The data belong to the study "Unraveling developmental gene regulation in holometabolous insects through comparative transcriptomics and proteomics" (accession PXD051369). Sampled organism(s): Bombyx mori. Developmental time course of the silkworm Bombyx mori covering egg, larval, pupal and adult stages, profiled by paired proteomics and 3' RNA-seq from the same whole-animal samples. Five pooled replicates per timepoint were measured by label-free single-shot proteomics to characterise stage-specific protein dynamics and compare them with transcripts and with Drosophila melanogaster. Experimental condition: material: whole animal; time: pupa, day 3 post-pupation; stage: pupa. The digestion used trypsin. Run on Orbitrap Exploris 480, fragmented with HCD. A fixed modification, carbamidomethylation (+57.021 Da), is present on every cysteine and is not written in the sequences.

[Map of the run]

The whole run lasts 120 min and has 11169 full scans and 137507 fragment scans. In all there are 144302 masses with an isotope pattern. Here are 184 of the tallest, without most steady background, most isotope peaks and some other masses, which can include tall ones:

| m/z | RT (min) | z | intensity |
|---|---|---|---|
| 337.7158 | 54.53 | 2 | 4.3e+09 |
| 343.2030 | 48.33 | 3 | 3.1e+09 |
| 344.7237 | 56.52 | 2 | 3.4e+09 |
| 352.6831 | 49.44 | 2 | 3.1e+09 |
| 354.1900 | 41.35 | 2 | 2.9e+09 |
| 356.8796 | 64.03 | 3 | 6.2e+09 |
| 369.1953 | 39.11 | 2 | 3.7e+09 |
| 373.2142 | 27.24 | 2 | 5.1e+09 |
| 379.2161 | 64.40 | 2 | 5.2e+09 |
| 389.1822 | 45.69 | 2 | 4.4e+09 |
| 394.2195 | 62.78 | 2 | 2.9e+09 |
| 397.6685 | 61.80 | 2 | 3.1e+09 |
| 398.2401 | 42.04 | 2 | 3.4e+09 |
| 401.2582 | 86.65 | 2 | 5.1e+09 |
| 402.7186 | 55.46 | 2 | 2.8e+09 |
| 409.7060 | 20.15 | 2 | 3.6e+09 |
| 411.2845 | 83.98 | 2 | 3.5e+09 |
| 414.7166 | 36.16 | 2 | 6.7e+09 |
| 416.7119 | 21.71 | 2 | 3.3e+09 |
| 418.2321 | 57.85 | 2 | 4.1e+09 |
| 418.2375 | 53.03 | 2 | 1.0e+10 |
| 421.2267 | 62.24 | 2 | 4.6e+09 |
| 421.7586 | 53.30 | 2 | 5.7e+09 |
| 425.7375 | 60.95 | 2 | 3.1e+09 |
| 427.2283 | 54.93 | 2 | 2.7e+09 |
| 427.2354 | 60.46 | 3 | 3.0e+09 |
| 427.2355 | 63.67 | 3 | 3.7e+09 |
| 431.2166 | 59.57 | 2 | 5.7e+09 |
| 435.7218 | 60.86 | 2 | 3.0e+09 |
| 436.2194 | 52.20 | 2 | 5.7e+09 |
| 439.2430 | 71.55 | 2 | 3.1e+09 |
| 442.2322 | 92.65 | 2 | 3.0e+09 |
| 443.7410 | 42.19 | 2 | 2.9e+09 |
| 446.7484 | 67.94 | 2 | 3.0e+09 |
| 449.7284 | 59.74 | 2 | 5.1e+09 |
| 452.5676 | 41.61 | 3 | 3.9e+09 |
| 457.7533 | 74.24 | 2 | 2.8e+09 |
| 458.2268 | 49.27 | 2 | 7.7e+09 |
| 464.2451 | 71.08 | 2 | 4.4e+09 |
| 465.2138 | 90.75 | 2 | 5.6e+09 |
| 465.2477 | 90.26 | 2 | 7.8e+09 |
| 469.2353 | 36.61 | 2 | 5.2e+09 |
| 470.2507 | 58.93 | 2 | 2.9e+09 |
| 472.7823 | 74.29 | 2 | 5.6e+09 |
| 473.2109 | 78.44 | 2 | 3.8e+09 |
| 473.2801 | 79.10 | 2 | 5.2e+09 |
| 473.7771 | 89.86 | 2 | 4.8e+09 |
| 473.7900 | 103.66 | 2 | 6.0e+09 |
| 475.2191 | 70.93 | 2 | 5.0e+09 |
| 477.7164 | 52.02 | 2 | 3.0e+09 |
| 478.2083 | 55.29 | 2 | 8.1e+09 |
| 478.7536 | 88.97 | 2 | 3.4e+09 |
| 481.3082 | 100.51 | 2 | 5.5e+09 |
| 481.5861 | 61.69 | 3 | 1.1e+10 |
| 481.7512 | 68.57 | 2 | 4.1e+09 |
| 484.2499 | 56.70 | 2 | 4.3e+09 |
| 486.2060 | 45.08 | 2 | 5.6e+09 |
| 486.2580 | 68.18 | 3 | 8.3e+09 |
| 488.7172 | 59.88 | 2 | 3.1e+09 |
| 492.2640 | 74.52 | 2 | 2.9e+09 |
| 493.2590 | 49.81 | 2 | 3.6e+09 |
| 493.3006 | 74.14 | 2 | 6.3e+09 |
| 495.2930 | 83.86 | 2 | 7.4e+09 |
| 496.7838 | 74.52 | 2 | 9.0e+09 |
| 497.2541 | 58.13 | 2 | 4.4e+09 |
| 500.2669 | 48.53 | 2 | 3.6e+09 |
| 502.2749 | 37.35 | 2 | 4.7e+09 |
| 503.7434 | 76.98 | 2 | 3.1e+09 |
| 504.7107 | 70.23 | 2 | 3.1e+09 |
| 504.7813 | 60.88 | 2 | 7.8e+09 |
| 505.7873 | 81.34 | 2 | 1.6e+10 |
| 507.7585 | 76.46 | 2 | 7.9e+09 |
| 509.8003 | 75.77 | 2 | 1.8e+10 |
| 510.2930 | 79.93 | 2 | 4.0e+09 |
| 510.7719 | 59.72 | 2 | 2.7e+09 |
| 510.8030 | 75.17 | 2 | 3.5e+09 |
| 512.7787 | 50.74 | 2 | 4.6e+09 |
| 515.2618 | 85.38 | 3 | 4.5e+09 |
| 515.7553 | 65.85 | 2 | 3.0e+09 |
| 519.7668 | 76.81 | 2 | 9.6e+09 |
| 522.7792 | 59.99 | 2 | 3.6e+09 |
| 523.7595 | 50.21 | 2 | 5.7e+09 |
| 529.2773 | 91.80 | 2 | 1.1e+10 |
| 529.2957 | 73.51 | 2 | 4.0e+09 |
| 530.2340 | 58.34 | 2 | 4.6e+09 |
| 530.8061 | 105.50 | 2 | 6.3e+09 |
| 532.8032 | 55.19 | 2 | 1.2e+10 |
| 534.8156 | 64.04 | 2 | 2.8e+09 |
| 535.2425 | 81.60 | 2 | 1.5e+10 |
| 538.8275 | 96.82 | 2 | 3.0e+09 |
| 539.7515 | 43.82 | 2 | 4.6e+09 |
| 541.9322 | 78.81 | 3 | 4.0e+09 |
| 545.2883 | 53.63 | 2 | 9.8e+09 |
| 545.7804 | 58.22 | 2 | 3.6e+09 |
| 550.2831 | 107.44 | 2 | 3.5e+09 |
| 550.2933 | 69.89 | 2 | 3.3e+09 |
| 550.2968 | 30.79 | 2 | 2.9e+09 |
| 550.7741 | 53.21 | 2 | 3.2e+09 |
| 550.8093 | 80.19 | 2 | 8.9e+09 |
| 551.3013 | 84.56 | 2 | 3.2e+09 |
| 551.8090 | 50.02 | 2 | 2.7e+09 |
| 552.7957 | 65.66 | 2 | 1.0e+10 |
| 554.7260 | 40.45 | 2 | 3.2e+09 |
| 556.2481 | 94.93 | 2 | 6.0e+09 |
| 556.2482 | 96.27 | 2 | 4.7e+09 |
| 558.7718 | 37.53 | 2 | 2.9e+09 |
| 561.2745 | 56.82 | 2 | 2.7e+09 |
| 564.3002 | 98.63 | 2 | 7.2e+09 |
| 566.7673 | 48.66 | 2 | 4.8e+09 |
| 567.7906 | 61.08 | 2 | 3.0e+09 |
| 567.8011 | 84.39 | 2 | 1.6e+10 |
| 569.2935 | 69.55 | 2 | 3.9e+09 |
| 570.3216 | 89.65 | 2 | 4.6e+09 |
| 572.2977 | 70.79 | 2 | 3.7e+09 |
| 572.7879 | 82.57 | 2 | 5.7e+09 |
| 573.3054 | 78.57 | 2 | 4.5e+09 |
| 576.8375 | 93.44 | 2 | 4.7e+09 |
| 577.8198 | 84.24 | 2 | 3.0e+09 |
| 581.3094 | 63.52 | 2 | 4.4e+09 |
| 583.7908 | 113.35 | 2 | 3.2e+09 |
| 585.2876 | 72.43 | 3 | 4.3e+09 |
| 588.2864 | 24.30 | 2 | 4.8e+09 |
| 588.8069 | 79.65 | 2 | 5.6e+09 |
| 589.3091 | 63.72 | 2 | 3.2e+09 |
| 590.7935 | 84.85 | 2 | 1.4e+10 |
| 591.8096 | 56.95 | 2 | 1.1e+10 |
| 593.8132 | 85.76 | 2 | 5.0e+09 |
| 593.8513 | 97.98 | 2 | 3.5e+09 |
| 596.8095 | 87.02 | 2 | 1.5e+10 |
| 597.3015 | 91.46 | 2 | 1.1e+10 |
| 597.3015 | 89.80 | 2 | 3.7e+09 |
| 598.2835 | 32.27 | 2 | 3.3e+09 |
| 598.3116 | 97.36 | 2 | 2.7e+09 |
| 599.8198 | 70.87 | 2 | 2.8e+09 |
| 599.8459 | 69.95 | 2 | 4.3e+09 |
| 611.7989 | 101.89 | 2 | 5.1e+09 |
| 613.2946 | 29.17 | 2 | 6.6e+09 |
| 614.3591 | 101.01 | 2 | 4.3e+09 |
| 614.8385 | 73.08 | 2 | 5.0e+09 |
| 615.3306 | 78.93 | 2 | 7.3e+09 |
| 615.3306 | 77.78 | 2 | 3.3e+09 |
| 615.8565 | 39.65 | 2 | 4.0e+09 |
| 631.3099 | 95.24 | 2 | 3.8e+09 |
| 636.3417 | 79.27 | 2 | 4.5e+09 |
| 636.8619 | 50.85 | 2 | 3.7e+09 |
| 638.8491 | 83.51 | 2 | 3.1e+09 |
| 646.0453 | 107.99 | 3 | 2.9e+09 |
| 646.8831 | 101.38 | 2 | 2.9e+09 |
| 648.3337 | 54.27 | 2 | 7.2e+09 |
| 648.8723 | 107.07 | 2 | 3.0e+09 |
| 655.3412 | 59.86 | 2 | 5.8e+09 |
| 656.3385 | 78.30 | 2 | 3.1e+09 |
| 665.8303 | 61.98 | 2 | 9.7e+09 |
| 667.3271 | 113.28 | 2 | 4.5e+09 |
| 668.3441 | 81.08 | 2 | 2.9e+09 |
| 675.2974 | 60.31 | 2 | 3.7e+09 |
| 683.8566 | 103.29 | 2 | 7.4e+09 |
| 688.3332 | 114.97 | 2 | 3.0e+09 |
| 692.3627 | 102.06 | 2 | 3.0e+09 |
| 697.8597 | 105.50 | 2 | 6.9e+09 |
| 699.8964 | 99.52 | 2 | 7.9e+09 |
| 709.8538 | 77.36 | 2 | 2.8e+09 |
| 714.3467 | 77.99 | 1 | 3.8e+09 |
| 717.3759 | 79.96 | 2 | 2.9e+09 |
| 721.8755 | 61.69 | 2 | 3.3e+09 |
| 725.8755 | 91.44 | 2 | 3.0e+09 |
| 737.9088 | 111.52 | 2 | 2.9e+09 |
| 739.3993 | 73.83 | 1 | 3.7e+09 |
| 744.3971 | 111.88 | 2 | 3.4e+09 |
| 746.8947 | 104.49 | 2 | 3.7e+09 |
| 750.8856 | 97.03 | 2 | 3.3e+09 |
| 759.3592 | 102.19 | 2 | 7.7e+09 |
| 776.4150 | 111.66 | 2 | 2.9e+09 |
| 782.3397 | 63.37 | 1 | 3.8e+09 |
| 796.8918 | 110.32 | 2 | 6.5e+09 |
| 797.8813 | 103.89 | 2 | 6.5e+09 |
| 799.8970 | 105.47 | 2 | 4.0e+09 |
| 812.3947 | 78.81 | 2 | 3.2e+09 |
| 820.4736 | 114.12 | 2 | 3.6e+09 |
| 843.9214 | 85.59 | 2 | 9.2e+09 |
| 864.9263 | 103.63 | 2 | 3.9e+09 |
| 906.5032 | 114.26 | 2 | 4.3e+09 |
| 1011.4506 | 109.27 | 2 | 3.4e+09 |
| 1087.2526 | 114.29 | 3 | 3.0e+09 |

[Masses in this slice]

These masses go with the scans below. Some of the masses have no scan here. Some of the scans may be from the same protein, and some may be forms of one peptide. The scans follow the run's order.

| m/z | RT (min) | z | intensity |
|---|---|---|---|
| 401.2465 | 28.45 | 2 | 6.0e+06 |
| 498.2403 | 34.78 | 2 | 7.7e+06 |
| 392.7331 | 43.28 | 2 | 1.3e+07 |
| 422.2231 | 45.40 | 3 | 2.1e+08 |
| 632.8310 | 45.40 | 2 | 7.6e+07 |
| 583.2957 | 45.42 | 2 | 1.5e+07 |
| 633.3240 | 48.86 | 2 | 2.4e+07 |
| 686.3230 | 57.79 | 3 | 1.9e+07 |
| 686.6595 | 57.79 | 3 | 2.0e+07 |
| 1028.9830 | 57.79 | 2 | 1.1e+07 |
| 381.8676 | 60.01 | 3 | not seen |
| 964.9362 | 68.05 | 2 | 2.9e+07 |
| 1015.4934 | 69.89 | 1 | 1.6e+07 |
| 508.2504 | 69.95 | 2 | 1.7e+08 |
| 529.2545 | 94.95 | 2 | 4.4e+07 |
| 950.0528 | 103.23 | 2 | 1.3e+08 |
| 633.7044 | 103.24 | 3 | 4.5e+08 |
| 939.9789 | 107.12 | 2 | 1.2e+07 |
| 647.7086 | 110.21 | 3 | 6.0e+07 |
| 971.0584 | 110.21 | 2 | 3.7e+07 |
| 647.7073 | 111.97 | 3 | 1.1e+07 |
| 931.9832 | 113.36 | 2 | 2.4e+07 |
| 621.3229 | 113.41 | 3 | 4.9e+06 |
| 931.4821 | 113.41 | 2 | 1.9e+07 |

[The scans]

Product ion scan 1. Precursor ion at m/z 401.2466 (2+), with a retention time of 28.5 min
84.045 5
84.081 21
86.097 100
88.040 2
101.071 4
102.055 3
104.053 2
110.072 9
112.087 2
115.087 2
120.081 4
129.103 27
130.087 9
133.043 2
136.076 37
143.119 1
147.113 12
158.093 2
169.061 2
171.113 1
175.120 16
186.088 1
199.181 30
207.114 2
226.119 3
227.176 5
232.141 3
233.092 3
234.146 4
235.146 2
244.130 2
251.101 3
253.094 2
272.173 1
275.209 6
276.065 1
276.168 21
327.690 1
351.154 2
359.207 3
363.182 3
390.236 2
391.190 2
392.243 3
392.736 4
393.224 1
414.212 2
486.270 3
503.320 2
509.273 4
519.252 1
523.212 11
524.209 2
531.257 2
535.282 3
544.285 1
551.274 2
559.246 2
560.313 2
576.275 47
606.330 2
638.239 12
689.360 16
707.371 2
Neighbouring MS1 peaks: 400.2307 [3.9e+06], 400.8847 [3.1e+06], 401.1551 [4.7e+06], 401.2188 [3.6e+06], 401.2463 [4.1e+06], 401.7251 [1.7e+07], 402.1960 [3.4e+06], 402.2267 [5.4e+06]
Peptide: QGLLDKK
Estimated confidence: firm
Fragment ions: {"147.113": "y1", "275.209": "y2", "390.236": "y3", "503.320": "y4", "186.088": "b2", "129.103": "y1-H2O", "130.087": "y1-NH3", "169.061": "b2-NH3", "509.273": "b5-H2O", "101.071": "a1", "158.093": "a2", "392.243": "precursor-H2O^2", "392.736": "precursor-NH3^2", "84.045": "immonium Q-NH3", "84.081": "immonium K-NH3", "86.097": "immonium L/I", "88.040": "immonium D"}

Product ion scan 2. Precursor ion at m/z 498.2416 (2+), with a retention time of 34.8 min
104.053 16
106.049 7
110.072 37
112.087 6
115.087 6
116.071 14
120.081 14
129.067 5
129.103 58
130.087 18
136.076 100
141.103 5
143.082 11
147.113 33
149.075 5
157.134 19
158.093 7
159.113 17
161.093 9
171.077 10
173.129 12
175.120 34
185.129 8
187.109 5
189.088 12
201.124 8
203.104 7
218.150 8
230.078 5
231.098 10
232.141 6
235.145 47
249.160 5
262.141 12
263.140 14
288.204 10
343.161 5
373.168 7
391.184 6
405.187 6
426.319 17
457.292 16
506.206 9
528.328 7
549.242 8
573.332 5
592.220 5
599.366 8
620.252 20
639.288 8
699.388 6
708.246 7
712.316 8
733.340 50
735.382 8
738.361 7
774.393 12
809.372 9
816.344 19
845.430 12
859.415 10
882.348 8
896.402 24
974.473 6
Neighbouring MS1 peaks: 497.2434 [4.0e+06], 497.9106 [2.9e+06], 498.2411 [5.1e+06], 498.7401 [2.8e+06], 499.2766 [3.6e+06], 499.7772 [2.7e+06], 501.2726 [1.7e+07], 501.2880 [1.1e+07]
Peptide: VYLNDEDK
Estimated confidence: good
Fragment ions: {"147.113": "y1", "262.141": "y2", "391.184": "y3", "506.206": "y4", "620.252": "y5", "733.340": "y6", "896.402": "y7", "263.140": "b2", "129.103": "y1-H2O", "130.087": "y1-NH3", "235.145": "a2", "343.161": "internal-LND", "136.076": "immonium Y"}

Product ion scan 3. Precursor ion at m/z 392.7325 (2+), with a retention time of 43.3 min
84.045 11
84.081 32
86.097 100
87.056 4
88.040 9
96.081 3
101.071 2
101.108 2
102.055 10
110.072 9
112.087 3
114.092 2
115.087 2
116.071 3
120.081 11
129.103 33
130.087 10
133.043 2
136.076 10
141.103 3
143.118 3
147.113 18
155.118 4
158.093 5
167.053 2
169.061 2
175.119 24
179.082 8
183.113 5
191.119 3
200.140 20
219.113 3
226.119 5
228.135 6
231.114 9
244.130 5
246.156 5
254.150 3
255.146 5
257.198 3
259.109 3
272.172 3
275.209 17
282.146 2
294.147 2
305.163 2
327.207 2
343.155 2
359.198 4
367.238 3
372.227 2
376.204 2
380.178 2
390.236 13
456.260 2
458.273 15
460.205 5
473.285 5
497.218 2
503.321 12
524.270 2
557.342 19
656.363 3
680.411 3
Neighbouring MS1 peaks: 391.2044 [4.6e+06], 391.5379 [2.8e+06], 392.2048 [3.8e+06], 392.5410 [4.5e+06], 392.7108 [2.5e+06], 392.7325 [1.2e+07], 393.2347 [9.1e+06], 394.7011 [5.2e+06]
Relative to scan 1, this peptide measures about 17.03 Da lighter. Recurring here: that scan's y1, y2, y3 and y4. Moved by the same mass: scan 1's b2 to 169.061.
Peptide: [Gln->pyro-Glu]-QGLLDKK
Estimated confidence: firm
Fragment ions: {"147.113": "y1", "275.209": "y2", "390.236": "y3", "503.321": "y4", "169.061": "b2", "282.146": "b3", "129.103": "y1-H2O", "130.087": "y1-NH3", "257.198": "y2-H2O", "372.227": "y3-H2O", "84.045": "a1", "254.150": "a3", "84.081": "immonium K-NH3", "86.097": "immonium L/I", "88.040": "immonium D", "101.071": "immonium Q", "101.108": "immonium K"}

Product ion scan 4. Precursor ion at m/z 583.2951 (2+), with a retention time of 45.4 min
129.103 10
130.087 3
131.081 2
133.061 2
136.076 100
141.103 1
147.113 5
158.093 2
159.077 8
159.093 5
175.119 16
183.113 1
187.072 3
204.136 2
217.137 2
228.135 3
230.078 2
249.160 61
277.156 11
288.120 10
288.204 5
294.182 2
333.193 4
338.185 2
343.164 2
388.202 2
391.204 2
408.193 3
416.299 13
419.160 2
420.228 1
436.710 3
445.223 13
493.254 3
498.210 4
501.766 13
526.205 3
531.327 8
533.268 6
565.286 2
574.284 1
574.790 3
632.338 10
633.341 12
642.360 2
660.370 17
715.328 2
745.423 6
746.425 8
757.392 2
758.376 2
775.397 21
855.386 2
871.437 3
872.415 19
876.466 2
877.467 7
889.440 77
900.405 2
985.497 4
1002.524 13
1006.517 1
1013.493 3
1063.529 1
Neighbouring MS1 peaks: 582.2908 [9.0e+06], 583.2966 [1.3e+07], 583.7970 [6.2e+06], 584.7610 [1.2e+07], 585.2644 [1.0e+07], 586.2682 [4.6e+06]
Peptide: YLNDEDKLR
Estimated confidence: firm
Fragment ions: {"175.119": "y1", "288.204": "y2", "416.299": "y3", "531.327": "y4", "660.370": "y5", "775.397": "y6", "388.202": "y6^2", "889.440": "y7", "445.223": "y7^2", "1002.524": "y8", "501.766": "y8^2", "277.156": "b2", "158.093": "y1-NH3", "642.360": "y5-H2O", "757.392": "y6-H2O", "758.376": "y6-NH3", "871.437": "y7-H2O", "872.415": "y7-NH3", "436.710": "y7-NH3^2", "985.497": "y8-NH3", "493.254": "y8-NH3^2", "249.160": "a2", "574.790": "precursor-NH3^2", "228.135": "internal-LN", "230.078": "internal-ND", "343.164": "internal-LND", "136.076": "immonium Y"}

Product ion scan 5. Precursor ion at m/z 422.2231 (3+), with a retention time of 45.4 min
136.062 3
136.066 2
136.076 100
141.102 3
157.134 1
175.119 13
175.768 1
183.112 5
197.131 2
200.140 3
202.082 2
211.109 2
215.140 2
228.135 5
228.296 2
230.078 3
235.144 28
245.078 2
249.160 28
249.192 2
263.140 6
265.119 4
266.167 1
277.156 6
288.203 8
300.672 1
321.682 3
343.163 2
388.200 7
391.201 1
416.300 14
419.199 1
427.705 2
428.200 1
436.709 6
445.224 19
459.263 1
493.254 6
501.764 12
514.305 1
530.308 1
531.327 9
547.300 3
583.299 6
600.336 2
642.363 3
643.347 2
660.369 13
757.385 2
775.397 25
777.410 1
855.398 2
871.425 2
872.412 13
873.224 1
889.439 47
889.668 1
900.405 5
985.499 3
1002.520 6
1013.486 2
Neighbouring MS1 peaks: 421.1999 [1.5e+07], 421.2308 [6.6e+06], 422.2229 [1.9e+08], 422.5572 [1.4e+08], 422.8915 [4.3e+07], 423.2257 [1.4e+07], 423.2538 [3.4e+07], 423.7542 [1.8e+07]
Relative to scan 4, the neutral mass is about 99.07 Da heavier. The two peak together, so the shorter may have broken off the longer in the ion source. The peaks in common include scan 4's y4, y5, y6, y6^2, y7, y7^2, y8 and y8^2.
Peptide: VYLNDEDKLR
Estimated confidence: firm
Fragment ions: {"175.119": "y1", "288.203": "y2", "416.300": "y3", "531.327": "y4", "266.167": "y4^2", "660.369": "y5", "775.397": "y6", "388.200": "y6^2", "889.439": "y7", "445.224": "y7^2", "1002.520": "y8", "501.764": "y8^2", "583.299": "y9^2", "263.140": "b2", "200.140": "y3-NH3^2", "514.305": "y4-NH3", "642.363": "y5-H2O", "643.347": "y5-NH3", "321.682": "y5-H2O^2", "757.385": "y6-H2O", "871.425": "y7-H2O", "872.412": "y7-NH3", "436.709": "y7-NH3^2", "985.499": "y8-NH3", "493.254": "y8-NH3^2", "235.144": "a2", "202.082": "internal-ND-CO", "228.135": "internal-LN", "230.078": "internal-ND", "245.078": "internal-DE", "249.160": "internal-YL-CO", "277.156": "internal-YL", "343.163": "internal-LND", "391.201": "internal-YLN", "136.076": "immonium Y"}

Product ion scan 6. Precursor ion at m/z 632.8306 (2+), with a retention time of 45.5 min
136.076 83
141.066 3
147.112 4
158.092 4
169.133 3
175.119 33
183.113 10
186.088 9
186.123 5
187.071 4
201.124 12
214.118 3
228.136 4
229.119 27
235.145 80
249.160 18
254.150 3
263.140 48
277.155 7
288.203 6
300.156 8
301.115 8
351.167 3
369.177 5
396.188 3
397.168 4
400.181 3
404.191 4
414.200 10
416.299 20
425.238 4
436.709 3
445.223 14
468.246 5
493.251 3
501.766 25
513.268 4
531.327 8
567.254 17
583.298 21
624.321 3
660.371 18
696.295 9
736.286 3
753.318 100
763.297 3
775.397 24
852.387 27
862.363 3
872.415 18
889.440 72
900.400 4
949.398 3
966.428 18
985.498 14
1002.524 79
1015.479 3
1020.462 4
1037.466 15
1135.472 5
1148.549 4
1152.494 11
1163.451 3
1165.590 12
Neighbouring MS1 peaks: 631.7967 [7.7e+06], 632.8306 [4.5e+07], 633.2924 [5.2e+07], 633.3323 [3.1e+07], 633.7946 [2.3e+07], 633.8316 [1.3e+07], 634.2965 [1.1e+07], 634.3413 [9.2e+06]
The same neutral mass as scan 5, in a different charge state and at about the same time. The peaks in common include scan 5's y4, y5, y6, y7, y7^2, y8, y8^2 and y9^2.
Peptide: VYLNDEDKLR
Estimated confidence: firm
Fragment ions: {"175.119": "y1", "288.203": "y2", "416.299": "y3", "531.327": "y4", "660.371": "y5", "775.397": "y6", "889.440": "y7", "445.223": "y7^2", "1002.524": "y8", "501.766": "y8^2", "1165.590": "y9", "583.298": "y9^2", "263.140": "b2", "158.092": "y1-NH3", "872.415": "y7-NH3", "436.709": "y7-NH3^2", "985.498": "y8-NH3", "493.251": "y8-NH3^2", "235.145": "a2", "624.321": "precursor-NH3^2", "228.136": "internal-LN", "249.160": "internal-YL-CO", "277.155": "internal-YL", "136.076": "immonium Y"}

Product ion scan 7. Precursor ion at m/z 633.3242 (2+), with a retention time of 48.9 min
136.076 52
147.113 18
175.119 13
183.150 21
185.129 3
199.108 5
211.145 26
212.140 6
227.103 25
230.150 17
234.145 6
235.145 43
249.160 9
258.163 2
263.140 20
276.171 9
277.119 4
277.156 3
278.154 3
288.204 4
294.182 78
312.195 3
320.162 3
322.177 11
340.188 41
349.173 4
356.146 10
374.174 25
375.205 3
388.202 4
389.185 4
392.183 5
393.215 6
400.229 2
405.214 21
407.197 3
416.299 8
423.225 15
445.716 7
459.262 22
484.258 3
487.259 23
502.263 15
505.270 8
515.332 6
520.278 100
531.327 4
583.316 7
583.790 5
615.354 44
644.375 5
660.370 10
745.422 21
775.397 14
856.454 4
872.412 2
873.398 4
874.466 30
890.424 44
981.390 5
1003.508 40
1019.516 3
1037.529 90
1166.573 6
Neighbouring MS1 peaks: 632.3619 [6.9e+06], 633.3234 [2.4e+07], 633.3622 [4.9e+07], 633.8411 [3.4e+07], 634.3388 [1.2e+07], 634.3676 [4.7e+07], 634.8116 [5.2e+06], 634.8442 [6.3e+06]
Compared with scan 5, this peptide measures about 0.99 Da heavier. The peaks in common include that scan's b2, y1, y2, y3, y4, y5, y6 and y6^2. Shifted by that mass, divided by the ion's charge: scan 5's y7 to 890.424, y7^2 to 445.716, y8 to 1003.508, y8^2 to 502.263, y9^2 to 583.790.
Peptide: VYLN[Deamidated]DEDKLR
Estimated confidence: firm
Fragment ions: {"175.119": "y1", "288.204": "y2", "416.299": "y3", "531.327": "y4", "660.370": "y5", "775.397": "y6", "388.202": "y6^2", "890.424": "y7", "445.716": "y7^2", "1003.508": "y8", "502.263": "y8^2", "1166.573": "y9", "583.790": "y9^2", "263.140": "b2", "322.177": "y5-NH3^2", "872.412": "y7-H2O", "873.398": "y7-NH3", "235.145": "a2", "392.183": "internal-YLN[Deamidated]", "136.076": "immonium Y"}

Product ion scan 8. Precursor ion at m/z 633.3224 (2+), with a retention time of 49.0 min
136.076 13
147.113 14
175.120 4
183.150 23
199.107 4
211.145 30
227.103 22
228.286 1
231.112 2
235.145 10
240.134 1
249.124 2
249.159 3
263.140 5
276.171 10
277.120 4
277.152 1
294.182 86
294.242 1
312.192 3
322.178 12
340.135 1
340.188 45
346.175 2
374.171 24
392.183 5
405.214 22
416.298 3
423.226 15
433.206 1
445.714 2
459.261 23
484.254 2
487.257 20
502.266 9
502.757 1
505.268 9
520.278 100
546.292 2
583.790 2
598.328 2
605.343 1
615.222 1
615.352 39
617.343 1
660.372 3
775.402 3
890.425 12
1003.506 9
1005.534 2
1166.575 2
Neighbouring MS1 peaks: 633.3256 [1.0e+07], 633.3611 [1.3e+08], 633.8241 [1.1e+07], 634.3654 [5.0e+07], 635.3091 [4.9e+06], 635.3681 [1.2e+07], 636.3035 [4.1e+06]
Same precursor as scan 7 and at about the same time. Shared peaks include scan 7's y5, y6, y7, y7^2, y8, y8^2, y9 and y9^2.
Peptide: VYLN[Deamidated]DEDKLR
Estimated confidence: good
Fragment ions: {"175.120": "y1", "416.298": "y3", "660.372": "y5", "775.402": "y6", "890.425": "y7", "445.714": "y7^2", "1003.506": "y8", "502.266": "y8^2", "1166.575": "y9", "583.790": "y9^2", "263.140": "b2", "322.178": "y5-NH3^2", "235.145": "a2", "136.076": "immonium Y"}

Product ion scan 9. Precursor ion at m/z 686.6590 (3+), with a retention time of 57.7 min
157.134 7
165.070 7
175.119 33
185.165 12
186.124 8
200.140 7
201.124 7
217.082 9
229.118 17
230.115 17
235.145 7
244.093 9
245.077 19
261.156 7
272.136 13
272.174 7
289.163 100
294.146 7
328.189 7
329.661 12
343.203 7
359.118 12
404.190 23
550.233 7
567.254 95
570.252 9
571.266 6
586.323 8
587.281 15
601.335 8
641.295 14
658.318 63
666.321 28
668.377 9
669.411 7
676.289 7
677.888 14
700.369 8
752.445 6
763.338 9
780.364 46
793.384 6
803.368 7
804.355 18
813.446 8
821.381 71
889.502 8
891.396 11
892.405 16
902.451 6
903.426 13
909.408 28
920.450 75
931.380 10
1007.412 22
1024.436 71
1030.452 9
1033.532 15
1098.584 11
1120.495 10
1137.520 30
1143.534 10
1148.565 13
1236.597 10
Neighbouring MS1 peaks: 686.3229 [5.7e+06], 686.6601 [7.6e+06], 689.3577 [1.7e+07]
Peptide: KTENNAYVIDENVYDNR selected as M+1
Estimated confidence: firm
Fragment ions: {"175.119": "y1", "289.163": "y2", "404.190": "y3", "567.254": "y4", "666.321": "y5", "780.364": "y6", "909.408": "y7", "1024.436": "y8", "1137.520": "y9", "1236.597": "y10", "587.281": "b5", "294.146": "b5^2", "658.318": "b6", "329.661": "b6^2", "821.381": "b7", "920.450": "b8", "1033.532": "b9", "1148.565": "b10", "272.136": "y2-NH3", "550.233": "y4-NH3", "763.338": "y6-NH3", "891.396": "y7-H2O", "1007.412": "y8-NH3", "1120.495": "y9-NH3", "570.252": "b5-NH3", "641.295": "b6-NH3", "803.368": "b7-H2O", "804.355": "b7-NH3", "903.426": "b8-NH3", "793.384": "a7", "201.124": "internal-ID-CO", "217.082": "internal-DE-CO", "229.118": "internal-ID", "244.093": "internal-EN", "245.077": "internal-DE", "328.189": "internal-VID", "359.118": "internal-DEN", "892.405": "y7-H2O 13C"}

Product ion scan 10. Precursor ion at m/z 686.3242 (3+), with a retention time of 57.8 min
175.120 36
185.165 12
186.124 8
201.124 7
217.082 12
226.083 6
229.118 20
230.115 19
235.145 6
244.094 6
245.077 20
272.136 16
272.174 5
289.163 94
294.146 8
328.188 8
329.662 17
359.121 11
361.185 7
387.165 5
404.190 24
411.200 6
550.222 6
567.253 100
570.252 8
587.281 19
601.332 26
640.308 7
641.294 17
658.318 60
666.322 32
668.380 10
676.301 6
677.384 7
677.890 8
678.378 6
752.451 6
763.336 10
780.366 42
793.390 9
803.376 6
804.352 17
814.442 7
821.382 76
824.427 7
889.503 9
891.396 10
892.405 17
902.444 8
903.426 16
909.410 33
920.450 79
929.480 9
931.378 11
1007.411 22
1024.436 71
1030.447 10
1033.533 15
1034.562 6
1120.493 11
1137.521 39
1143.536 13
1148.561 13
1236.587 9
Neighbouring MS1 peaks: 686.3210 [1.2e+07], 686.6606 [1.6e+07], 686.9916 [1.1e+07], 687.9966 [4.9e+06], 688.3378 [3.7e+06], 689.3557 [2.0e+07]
Peptide: KTENNAYVIDENVYDNR
Estimated confidence: firm
Fragment ions: {"175.120": "y1", "289.163": "y2", "404.190": "y3", "567.253": "y4", "666.322": "y5", "780.366": "y6", "909.410": "y7", "1024.436": "y8", "1137.521": "y9", "1236.587": "y10", "587.281": "b5", "294.146": "b5^2", "658.318": "b6", "329.662": "b6^2", "821.382": "b7", "920.450": "b8", "1033.533": "b9", "1148.561": "b10", "272.136": "y2-NH3", "387.165": "y3-NH3", "550.222": "y4-NH3", "763.336": "y6-NH3", "891.396": "y7-H2O", "1007.411": "y8-NH3", "1120.493": "y9-NH3", "570.252": "b5-NH3", "640.308": "b6-H2O", "641.294": "b6-NH3", "803.376": "b7-H2O", "804.352": "b7-NH3", "902.444": "b8-H2O", "903.426": "b8-NH3", "793.390": "a7", "201.124": "internal-ID-CO", "217.082": "internal-DE-CO", "226.083": "internal-EN-H2O", "229.118": "internal-ID", "244.094": "internal-EN", "245.077": "internal-DE", "328.188": "internal-VID", "359.121": "internal-DEN"}

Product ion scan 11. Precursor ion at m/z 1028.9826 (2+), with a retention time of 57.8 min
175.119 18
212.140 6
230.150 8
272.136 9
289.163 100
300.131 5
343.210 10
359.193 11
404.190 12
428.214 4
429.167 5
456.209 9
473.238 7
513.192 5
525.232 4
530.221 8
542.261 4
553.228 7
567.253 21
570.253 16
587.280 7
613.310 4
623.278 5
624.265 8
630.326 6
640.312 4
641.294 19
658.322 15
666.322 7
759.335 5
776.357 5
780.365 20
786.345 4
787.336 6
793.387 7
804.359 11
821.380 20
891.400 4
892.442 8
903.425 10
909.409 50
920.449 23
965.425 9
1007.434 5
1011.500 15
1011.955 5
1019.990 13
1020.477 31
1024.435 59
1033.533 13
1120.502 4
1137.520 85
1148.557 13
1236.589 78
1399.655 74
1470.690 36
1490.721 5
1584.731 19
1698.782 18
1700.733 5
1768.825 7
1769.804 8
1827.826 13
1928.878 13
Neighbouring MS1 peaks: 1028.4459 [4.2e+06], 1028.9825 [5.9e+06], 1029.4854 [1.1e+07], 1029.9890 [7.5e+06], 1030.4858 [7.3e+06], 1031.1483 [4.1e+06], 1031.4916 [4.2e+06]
The same neutral mass as scan 10, in a different charge state and at about the same time. The peaks in common include that scan's y3, y4, y5, y6, y7, y8, y9 and y10.
Peptide: KTENNAYVIDENVYDNR
Estimated confidence: firm
Fragment ions: {"175.119": "y1", "289.163": "y2", "404.190": "y3", "567.253": "y4", "666.322": "y5", "780.365": "y6", "909.409": "y7", "1024.435": "y8", "1137.520": "y9", "1236.589": "y10", "1399.655": "y11", "1470.690": "y12", "1584.731": "y13", "1698.782": "y14", "1827.826": "y15", "1928.878": "y16", "230.150": "b2", "359.193": "b3", "473.238": "b4", "587.280": "b5", "658.322": "b6", "821.380": "b7", "920.449": "b8", "1033.533": "b9", "1148.557": "b10", "1490.721": "b13", "272.136": "y2-NH3", "891.400": "y7-H2O", "1120.502": "y9-NH3", "212.140": "b2-H2O", "456.209": "b4-NH3", "570.253": "b5-NH3", "640.312": "b6-H2O", "641.294": "b6-NH3", "804.359": "b7-NH3", "903.425": "b8-NH3", "630.326": "a6", "793.387": "a7", "1020.477": "precursor-NH3^2", "300.131": "internal-NNA"}

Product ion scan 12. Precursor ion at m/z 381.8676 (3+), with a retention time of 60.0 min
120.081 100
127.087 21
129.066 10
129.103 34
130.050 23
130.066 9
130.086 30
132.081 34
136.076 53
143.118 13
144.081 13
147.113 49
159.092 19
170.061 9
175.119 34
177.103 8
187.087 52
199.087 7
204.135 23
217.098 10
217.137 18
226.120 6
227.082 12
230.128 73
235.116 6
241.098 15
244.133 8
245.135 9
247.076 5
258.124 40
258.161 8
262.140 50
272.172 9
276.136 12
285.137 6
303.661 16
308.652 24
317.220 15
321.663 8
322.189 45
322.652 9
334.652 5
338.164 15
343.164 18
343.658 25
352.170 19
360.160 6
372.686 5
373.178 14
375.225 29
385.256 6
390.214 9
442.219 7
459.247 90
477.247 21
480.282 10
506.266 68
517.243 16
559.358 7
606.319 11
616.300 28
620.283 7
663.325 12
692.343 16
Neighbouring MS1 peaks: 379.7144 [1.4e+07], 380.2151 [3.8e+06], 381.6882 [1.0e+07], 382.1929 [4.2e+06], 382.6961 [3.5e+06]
Peptide: KLCDFYGIK
Estimated confidence: fair
Fragment ions: {"147.113": "y1", "317.220": "y3", "480.282": "y4", "517.243": "b4", "129.103": "y1-H2O", "130.086": "y1-NH3", "120.081": "immonium F", "136.076": "immonium Y"}

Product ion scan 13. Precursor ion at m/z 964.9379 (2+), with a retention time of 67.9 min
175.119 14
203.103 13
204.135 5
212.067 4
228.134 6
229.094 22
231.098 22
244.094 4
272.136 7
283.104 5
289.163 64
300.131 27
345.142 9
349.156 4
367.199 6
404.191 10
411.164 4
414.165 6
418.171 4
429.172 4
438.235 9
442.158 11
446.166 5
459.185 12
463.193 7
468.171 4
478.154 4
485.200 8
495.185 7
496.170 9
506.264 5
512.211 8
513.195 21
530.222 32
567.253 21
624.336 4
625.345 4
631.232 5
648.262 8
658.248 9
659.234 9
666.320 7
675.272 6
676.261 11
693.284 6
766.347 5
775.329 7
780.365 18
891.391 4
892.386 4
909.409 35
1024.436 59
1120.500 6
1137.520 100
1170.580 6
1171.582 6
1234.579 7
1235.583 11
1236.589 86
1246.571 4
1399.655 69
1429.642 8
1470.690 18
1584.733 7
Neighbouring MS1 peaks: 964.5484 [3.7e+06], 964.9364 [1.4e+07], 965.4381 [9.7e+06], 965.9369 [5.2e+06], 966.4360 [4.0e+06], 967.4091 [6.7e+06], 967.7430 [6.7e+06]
Compared with scan 11, this peptide measures about 128.09 Da lighter. The peaks in common include that scan's y6, y7, y8, y9, y10, y11, y12 and y13. Shifted by that mass: scan 11's b3 to 231.098 (b2 here), b4 to 345.142 (b3 here), b5 to 459.185 (b4 here), b6 to 530.222 (b5 here), b7 to 693.284 (b6 here).
Peptide: TENNAYVIDENVYDNR
Estimated confidence: firm
Fragment ions: {"175.119": "y1", "289.163": "y2", "404.191": "y3", "567.253": "y4", "666.320": "y5", "780.365": "y6", "909.409": "y7", "1024.436": "y8", "1137.520": "y9", "1236.589": "y10", "1399.655": "y11", "1470.690": "y12", "1584.733": "y13", "231.098": "b2", "345.142": "b3", "459.185": "b4", "530.222": "b5", "693.284": "b6", "272.136": "y2-NH3", "891.391": "y7-H2O", "892.386": "y7-NH3", "1120.500": "y9-NH3", "442.158": "b4-NH3", "512.211": "b5-H2O", "513.195": "b5-NH3", "675.272": "b6-H2O", "676.261": "b6-NH3", "775.329": "b7-NH3", "203.103": "a2", "229.094": "internal-NN", "244.094": "internal-EN", "300.131": "internal-NNA", "429.172": "internal-ENNA", "463.193": "internal-NNAY"}

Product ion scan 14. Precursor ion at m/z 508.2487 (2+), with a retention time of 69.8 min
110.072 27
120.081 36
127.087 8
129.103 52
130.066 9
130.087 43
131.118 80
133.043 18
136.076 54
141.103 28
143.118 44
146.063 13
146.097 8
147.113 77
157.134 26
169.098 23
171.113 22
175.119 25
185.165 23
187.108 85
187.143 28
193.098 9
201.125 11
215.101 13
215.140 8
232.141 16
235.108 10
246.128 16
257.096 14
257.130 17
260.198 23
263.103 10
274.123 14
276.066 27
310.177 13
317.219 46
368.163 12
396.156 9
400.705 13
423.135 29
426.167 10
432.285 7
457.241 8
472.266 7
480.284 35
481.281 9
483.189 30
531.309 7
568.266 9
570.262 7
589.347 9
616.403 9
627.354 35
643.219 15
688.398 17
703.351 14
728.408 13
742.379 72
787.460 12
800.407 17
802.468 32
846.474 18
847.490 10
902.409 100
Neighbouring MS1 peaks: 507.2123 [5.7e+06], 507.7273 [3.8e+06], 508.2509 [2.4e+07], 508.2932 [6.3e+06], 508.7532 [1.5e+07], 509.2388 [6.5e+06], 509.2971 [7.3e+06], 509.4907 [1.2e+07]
Peptide: LCDFYGIK
Estimated confidence: firm
Fragment ions: {"147.113": "y1", "260.198": "y2", "317.219": "y3", "480.284": "y4", "627.354": "y5", "742.379": "y6", "902.409": "y7", "274.123": "b2", "129.103": "y1-H2O", "130.087": "y1-NH3", "246.128": "a2", "368.163": "internal-FYG", "423.135": "internal-CDF", "426.167": "internal-DFY", "483.189": "internal-DFYG", "120.081": "immonium F", "133.043": "immonium C(cam)", "136.076": "immonium Y"}

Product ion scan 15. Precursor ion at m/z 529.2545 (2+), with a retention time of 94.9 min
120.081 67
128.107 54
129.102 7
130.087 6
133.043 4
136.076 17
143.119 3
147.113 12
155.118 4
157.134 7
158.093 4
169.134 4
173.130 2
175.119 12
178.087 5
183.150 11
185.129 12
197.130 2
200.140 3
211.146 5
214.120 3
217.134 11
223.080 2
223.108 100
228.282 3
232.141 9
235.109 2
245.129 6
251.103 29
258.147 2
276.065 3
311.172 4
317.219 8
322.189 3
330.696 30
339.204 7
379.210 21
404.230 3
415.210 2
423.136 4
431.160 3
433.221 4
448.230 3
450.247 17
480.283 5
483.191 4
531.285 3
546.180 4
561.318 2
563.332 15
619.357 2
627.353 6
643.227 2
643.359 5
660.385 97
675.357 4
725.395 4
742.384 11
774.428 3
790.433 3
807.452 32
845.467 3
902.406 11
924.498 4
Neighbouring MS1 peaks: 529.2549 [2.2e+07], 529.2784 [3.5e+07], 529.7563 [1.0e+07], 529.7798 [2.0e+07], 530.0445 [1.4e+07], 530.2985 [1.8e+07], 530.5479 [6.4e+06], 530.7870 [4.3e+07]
Against scan 14, the neutral mass is about 42.01 Da heavier. The peaks in common include scan 14's y1, y3, y4, y5, y6 and y7.
Peptide: [Acetyl]-LCDFYGIK
Estimated confidence: fair
Fragment ions: {"147.113": "y1", "317.219": "y3", "480.283": "y4", "627.353": "y5", "742.384": "y6", "902.406": "y7", "431.160": "b3", "129.102": "y1-H2O", "130.087": "y1-NH3", "128.107": "a1", "423.136": "internal-CDF", "483.191": "internal-DFYG", "120.081": "immonium F", "133.043": "immonium C(cam)", "136.076": "immonium Y"}

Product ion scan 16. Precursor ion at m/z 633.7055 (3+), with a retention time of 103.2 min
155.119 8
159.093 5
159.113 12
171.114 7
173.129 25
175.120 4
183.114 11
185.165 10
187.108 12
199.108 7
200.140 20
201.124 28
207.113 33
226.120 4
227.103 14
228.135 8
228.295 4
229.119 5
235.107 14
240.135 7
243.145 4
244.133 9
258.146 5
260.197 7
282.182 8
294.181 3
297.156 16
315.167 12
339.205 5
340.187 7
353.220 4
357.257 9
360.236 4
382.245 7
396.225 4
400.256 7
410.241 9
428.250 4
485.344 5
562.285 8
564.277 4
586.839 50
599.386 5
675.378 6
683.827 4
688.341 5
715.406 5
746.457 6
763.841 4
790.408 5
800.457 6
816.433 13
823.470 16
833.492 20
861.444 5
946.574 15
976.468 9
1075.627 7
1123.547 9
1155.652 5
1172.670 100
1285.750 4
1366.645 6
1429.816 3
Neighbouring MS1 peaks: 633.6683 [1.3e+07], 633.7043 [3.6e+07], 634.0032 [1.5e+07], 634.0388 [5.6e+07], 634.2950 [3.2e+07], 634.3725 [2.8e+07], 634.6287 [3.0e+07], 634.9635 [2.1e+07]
Peptide: LSVGLGSIPELSFNKPIK
Estimated confidence: firm
Fragment ions: {"260.197": "y2", "357.257": "y3", "485.344": "y4", "599.386": "y5", "746.457": "y6", "833.492": "y7", "946.574": "y8", "1075.627": "y9", "1172.670": "y10", "586.839": "y10^2", "1285.750": "y11", "1429.816": "y13", "715.406": "y13^2", "800.457": "y15^2", "201.124": "b2", "1155.652": "y10-NH3", "183.114": "b2-H2O", "282.182": "b3-H2O", "339.205": "b4-H2O", "173.129": "a2", "159.113": "internal-SV-CO", "171.114": "internal-GL", "187.108": "internal-SV", "199.108": "internal-PE-CO", "207.113": "internal-SF-CO", "227.103": "internal-PE", "235.107": "internal-SF", "240.135": "internal-LGS-H2O", "243.145": "internal-NK", "258.146": "internal-LGS", "315.167": "internal-GLGS", "340.187": "internal-IPE"}
Likely interfering peptide: NLFCGWFDADLSDKGR, charge 3, m/z 634.29; its peaks: y1 175.120, b2 228.135, y3 360.236, y6 675.378, y7 790.408, y8 861.444, y9 976.468, y10 1123.547, y12 1366.645

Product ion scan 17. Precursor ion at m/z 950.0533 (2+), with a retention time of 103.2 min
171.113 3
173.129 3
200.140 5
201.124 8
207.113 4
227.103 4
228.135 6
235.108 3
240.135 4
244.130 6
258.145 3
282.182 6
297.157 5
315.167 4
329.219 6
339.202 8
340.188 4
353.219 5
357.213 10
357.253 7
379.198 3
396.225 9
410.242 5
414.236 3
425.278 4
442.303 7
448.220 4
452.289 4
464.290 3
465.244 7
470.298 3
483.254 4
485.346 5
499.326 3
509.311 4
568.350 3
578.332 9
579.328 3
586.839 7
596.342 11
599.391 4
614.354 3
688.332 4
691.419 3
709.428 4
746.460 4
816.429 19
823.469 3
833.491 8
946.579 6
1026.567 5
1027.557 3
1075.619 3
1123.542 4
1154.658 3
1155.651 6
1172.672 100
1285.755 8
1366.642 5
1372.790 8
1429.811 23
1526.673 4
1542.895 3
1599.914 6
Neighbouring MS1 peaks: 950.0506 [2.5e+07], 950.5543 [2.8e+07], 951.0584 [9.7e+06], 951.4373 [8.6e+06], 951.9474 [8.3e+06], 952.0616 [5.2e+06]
The same neutral mass as scan 16, at another charge and at about the same time. Shared peaks include scan 16's y6, y7, y8, y9, y10, y10^2, y11 and y13.
Peptide: LSVGLGSIPELSFNKPIK
Estimated confidence: firm
Fragment ions: {"357.253": "y3", "485.346": "y4", "599.391": "y5", "746.460": "y6", "833.491": "y7", "946.579": "y8", "1075.619": "y9", "1172.672": "y10", "586.839": "y10^2", "1285.755": "y11", "1372.790": "y12", "1429.811": "y13", "1542.895": "y14", "1599.914": "y15", "201.124": "b2", "357.213": "b4", "470.298": "b5", "614.354": "b7", "1154.658": "y10-H2O", "1155.651": "y10-NH3", "578.332": "y10-NH3^2", "282.182": "b3-H2O", "339.202": "b4-H2O", "452.289": "b5-H2O", "509.311": "b6-H2O", "596.342": "b7-H2O", "709.428": "b8-H2O", "173.129": "a2", "329.219": "a4", "442.303": "a5", "171.113": "internal-GL", "207.113": "internal-SF-CO", "227.103": "internal-PE", "228.135": "internal-GLG", "235.108": "internal-SF", "240.135": "internal-LGS-H2O", "244.130": "internal-SVG", "258.145": "internal-LGS", "315.167": "internal-GLGS", "340.188": "internal-IPE", "688.332": "internal-PELSFN"}

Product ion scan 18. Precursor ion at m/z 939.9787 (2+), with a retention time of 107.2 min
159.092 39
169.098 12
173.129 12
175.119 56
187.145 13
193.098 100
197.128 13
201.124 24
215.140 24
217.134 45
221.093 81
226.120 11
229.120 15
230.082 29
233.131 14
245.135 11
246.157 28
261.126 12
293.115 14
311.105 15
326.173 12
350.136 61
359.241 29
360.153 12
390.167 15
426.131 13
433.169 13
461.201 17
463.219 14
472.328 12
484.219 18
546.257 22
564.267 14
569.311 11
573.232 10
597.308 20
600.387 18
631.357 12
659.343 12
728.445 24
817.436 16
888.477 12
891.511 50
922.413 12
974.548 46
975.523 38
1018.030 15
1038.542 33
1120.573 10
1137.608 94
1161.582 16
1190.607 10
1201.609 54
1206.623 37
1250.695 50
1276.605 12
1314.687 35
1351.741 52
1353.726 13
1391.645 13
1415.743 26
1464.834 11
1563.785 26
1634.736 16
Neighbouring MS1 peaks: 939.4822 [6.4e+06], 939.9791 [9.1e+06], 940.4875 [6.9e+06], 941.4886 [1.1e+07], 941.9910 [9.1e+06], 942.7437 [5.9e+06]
Peptide: GYELTLYM[Oxidation]YQQILAR selected as M+1
Estimated confidence: firm
Fragment ions: {"175.119": "y1", "246.157": "y2", "359.241": "y3", "472.328": "y4", "600.387": "y5", "728.445": "y6", "891.511": "y7", "1038.542": "y8", "1201.609": "y9", "1314.687": "y10", "1415.743": "y11", "221.093": "b2", "350.136": "b3", "463.219": "b4", "564.267": "b5", "974.548": "y8-CH4SO", "1137.608": "y9-CH4SO", "1250.695": "y10-CH4SO", "1351.741": "y11-CH4SO", "1464.834": "y12-CH4SO", "546.257": "b5-H2O", "659.343": "b6-H2O", "193.098": "a2", "187.145": "internal-LT-CO", "197.128": "internal-LT-H2O", "215.140": "internal-LT", "293.115": "internal-YE", "311.105": "internal-YM[Oxidation]"}

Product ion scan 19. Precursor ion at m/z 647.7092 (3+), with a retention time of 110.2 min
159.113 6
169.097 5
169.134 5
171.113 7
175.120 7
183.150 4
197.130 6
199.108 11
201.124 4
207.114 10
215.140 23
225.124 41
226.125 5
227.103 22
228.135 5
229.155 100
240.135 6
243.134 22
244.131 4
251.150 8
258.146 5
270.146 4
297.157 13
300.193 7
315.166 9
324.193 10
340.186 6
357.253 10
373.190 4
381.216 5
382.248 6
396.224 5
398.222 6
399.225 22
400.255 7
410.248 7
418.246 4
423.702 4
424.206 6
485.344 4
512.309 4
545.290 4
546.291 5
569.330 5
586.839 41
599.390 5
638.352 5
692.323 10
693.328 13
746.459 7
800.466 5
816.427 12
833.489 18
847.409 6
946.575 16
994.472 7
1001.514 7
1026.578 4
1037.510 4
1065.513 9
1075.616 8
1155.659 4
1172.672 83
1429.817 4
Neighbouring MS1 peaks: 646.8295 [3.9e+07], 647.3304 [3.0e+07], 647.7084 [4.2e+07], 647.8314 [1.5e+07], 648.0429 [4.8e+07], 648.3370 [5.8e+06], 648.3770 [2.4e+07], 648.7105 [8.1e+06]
Compared with scan 16, the neutral mass is about 42.01 Da heavier. Shared peaks include scan 16's y6, y7, y8, y9, y10, y10^2, y13 and y15^2. Moved by the same mass: scan 16's b2 to 243.134.
Peptide: [Acetyl]-LSVGLGSIPELSFNKPIK
Estimated confidence: good
Fragment ions: {"357.253": "y3", "485.344": "y4", "599.390": "y5", "746.459": "y6", "833.489": "y7", "946.575": "y8", "1075.616": "y9", "1172.672": "y10", "586.839": "y10^2", "1429.817": "y13", "800.466": "y15^2", "243.134": "b2", "399.225": "b4", "512.309": "b5", "569.330": "b6", "1155.659": "y10-NH3", "225.124": "b2-H2O", "324.193": "b3-H2O", "381.216": "b4-H2O", "638.352": "b7-H2O", "215.140": "a2", "171.113": "internal-GL", "199.108": "internal-PE-CO", "201.124": "internal-SI", "227.103": "internal-PE", "228.135": "internal-GLG", "240.135": "internal-LGS-H2O", "244.131": "internal-SVG", "258.146": "internal-LGS", "315.166": "internal-GLGS", "340.186": "internal-IPE", "226.125": "b2-H2O 13C"}

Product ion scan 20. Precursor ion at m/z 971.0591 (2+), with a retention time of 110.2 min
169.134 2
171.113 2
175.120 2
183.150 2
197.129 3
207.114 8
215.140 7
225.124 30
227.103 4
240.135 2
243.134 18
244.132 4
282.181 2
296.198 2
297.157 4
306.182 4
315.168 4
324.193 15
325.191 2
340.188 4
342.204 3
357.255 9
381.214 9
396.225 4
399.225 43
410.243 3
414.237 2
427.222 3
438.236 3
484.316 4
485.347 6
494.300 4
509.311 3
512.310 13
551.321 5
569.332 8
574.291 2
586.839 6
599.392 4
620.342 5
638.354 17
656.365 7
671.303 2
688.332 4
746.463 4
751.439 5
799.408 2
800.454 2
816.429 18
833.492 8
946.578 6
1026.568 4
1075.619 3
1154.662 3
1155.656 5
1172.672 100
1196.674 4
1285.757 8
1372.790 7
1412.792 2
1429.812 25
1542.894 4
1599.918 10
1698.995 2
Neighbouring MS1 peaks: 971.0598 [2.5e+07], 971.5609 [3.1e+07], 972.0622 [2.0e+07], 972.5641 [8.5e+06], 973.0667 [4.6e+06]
The same neutral mass as scan 19, at another charge and at about the same time. Shared peaks include scan 19's y5, y6, y7, y8, y9, y10, y10^2 and y13.
Peptide: [Acetyl]-LSVGLGSIPELSFNKPIK
Estimated confidence: fair
Fragment ions: {"357.255": "y3", "485.347": "y4", "599.392": "y5", "746.463": "y6", "833.492": "y7", "946.578": "y8", "1075.619": "y9", "1172.672": "y10", "586.839": "y10^2", "1285.757": "y11", "1372.790": "y12", "1429.812": "y13", "1542.894": "y14", "1599.918": "y15", "1698.995": "y16", "243.134": "b2", "342.204": "b3", "399.225": "b4", "512.310": "b5", "569.332": "b6", "656.365": "b7", "1154.662": "y10-H2O", "1155.656": "y10-NH3", "1412.792": "y13-NH3", "225.124": "b2-H2O", "324.193": "b3-H2O", "381.214": "b4-H2O", "494.300": "b5-H2O", "551.321": "b6-H2O", "638.354": "b7-H2O", "751.439": "b8-H2O", "215.140": "a2", "484.316": "a5", "171.113": "internal-GL", "227.103": "internal-PE", "244.132": "internal-SVG", "315.168": "internal-GLGS", "340.188": "internal-IPE", "427.222": "internal-SIPE", "574.291": "internal-PELSF", "688.332": "internal-PELSFN"}

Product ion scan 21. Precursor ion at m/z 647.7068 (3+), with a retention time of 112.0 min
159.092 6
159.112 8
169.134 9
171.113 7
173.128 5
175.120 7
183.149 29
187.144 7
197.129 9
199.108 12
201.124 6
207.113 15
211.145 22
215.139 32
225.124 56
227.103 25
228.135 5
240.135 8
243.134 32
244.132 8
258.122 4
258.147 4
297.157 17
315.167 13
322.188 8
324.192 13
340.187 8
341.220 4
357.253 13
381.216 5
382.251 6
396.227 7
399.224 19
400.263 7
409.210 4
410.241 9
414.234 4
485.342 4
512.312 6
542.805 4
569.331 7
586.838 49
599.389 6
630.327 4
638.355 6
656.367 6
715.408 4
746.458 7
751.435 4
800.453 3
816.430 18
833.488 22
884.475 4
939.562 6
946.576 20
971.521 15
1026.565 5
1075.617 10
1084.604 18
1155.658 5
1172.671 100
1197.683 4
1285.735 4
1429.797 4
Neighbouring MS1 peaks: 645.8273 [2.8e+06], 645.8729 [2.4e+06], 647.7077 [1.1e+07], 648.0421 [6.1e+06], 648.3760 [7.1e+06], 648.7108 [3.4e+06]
The same precursor as scan 19, but 2 min later. Recurring here: that scan's y6, y7, y8, y9, y10, y10^2, y13 and y15^2.
Peptide: [Acetyl]-LSVGLGSIPELSFNKPIK
Estimated confidence: good
Fragment ions: {"357.253": "y3", "485.342": "y4", "599.389": "y5", "746.458": "y6", "833.488": "y7", "946.576": "y8", "1075.617": "y9", "1172.671": "y10", "586.838": "y10^2", "1429.797": "y13", "715.408": "y13^2", "800.453": "y15^2", "243.134": "b2", "399.224": "b4", "512.312": "b5", "569.331": "b6", "656.367": "b7", "225.124": "b2-H2O", "324.192": "b3-H2O", "381.216": "b4-H2O", "638.355": "b7-H2O", "751.435": "b8-H2O", "215.139": "a2", "171.113": "internal-GL", "173.128": "internal-SI-CO", "183.149": "internal-IP-CO", "199.108": "internal-PE-CO", "201.124": "internal-SI", "211.145": "internal-IP", "227.103": "internal-PE", "228.135": "internal-GLG", "240.135": "internal-LGS-H2O", "258.147": "internal-LGS", "315.167": "internal-GLGS", "340.187": "internal-IPE"}

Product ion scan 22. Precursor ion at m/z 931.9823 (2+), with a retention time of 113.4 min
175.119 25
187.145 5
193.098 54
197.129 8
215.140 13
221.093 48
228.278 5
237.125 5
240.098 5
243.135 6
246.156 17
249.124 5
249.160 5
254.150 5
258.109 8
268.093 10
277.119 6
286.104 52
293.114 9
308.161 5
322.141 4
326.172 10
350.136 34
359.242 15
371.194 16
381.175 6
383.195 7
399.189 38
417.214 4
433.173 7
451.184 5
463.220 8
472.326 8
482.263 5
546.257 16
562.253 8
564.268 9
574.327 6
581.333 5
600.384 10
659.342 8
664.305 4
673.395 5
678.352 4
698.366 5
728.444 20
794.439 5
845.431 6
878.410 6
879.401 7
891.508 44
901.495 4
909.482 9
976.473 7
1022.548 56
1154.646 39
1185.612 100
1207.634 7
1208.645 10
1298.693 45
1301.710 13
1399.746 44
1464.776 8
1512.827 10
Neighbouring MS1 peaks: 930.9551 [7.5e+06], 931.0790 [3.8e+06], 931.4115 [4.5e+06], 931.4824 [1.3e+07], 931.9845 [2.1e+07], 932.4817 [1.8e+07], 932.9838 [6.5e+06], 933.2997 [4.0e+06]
Peptide: GYELTLYMYQQILAR selected as M+1
Estimated confidence: firm
Fragment ions: {"175.119": "y1", "246.156": "y2", "359.242": "y3", "472.326": "y4", "600.384": "y5", "728.444": "y6", "891.508": "y7", "1022.548": "y8", "1185.612": "y9", "1298.693": "y10", "1399.746": "y11", "1512.827": "y12", "221.093": "b2", "350.136": "b3", "463.220": "b4", "564.268": "b5", "546.257": "b5-H2O", "659.342": "b6-H2O", "193.098": "a2", "322.141": "a3", "187.145": "internal-LT-CO", "197.129": "internal-LT-H2O", "215.140": "internal-LT", "243.135": "internal-EL", "293.114": "internal-YE"}

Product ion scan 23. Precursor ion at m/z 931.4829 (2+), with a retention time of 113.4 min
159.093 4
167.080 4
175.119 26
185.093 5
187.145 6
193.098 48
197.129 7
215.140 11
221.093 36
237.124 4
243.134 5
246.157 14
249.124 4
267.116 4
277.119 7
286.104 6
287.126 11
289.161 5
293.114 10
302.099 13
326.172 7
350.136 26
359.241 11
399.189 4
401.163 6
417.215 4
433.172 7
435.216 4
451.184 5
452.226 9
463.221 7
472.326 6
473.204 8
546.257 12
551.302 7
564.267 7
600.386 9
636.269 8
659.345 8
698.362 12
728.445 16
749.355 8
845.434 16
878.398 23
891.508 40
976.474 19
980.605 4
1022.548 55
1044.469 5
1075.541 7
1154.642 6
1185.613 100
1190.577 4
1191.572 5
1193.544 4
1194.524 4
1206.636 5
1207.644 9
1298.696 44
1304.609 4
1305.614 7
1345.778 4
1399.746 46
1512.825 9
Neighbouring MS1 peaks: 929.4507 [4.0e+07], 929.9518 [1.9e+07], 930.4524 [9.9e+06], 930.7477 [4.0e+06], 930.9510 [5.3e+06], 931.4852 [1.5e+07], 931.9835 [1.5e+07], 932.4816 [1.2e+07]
Peptide: GYELTLYMYQQILAR
Estimated confidence: firm
Fragment ions: {"175.119": "y1", "246.157": "y2", "359.241": "y3", "472.326": "y4", "600.386": "y5", "728.445": "y6", "891.508": "y7", "1022.548": "y8", "1185.613": "y9", "1298.696": "y10", "1399.746": "y11", "1512.825": "y12", "221.093": "b2", "350.136": "b3", "463.221": "b4", "564.267": "b5", "546.257": "b5-H2O", "659.345": "b6-H2O", "193.098": "a2", "187.145": "internal-LT-CO", "197.129": "internal-LT-H2O", "215.140": "internal-LT", "243.134": "internal-EL", "293.114": "internal-YE"}

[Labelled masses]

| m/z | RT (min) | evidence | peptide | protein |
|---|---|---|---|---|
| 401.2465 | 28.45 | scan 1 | QGLLDKK | Uncharacterized protein (A0A8R2AQY1) |
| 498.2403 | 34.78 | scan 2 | VYLNDEDK | Uncharacterized protein (A0A8R2AQY1) |
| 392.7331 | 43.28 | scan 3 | [Gln->pyro-Glu]-QGLLDKK | Uncharacterized protein (A0A8R2AQY1) |
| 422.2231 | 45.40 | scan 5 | VYLNDEDKLR | Uncharacterized protein (A0A8R2AQY1) |
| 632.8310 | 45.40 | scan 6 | VYLNDEDKLR | Uncharacterized protein (A0A8R2AQY1) |
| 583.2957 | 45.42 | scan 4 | YLNDEDKLR | Uncharacterized protein (A0A8R2AQY1) |
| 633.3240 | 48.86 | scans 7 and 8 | VYLN[Deamidated]DEDKLR | Uncharacterized protein (A0A8R2AQY1) |
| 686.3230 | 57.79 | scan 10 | KTENNAYVIDENVYDNR | Uncharacterized protein (A0A8R2AQY1) |
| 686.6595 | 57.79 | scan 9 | KTENNAYVIDENVYDNR selected as M+1 | Uncharacterized protein (A0A8R2AQY1) |
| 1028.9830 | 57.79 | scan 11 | KTENNAYVIDENVYDNR | Uncharacterized protein (A0A8R2AQY1) |
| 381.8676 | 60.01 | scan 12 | KLCDFYGIK (uncertain) | Uncharacterized protein (A0A8R2AQY1), if the peptide is right |
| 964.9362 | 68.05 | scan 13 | TENNAYVIDENVYDNR | Uncharacterized protein (A0A8R2AQY1) |
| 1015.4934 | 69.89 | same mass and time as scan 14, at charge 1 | LCDFYGIK | Uncharacterized protein (A0A8R2AQY1) |
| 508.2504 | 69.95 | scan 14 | LCDFYGIK | Uncharacterized protein (A0A8R2AQY1) |
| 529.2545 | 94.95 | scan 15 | [Acetyl]-LCDFYGIK (uncertain) | Uncharacterized protein (A0A8R2AQY1), if the peptide is right |
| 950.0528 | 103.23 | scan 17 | LSVGLGSIPELSFNKPIK | Uncharacterized protein (A0A8R2AQY1) |
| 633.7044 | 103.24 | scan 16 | LSVGLGSIPELSFNKPIK | Uncharacterized protein (A0A8R2AQY1) |
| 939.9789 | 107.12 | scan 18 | GYELTLYM[Oxidation]YQQILAR selected as M+1 | Uncharacterized protein (A0A8R2AQY1) |
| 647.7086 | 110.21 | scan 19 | [Acetyl]-LSVGLGSIPELSFNKPIK | Uncharacterized protein (A0A8R2AQY1) |
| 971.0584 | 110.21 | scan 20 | [Acetyl]-LSVGLGSIPELSFNKPIK (uncertain) | Uncharacterized protein (A0A8R2AQY1), if the peptide is right |
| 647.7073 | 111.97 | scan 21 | [Acetyl]-LSVGLGSIPELSFNKPIK | Uncharacterized protein (A0A8R2AQY1) |
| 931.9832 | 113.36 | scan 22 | GYELTLYMYQQILAR selected as M+1 | Uncharacterized protein (A0A8R2AQY1) |
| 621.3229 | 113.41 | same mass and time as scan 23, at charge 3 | GYELTLYMYQQILAR | Uncharacterized protein (A0A8R2AQY1) |
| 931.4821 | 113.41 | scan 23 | GYELTLYMYQQILAR | Uncharacterized protein (A0A8R2AQY1) |

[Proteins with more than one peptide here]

- Scans 1, 2, 3, 4, 5, 6, 7, 8, 9, 10, 11, 13, 14, 16, 17, 18, 19, 21, 22 and 23: 9 peptides of Uncharacterized protein (A0A8R2AQY1). These scans cover residues 181-222, 255-269 and 275-292 of its 743 residues. Scans 12, 15 and 20 may belong here too.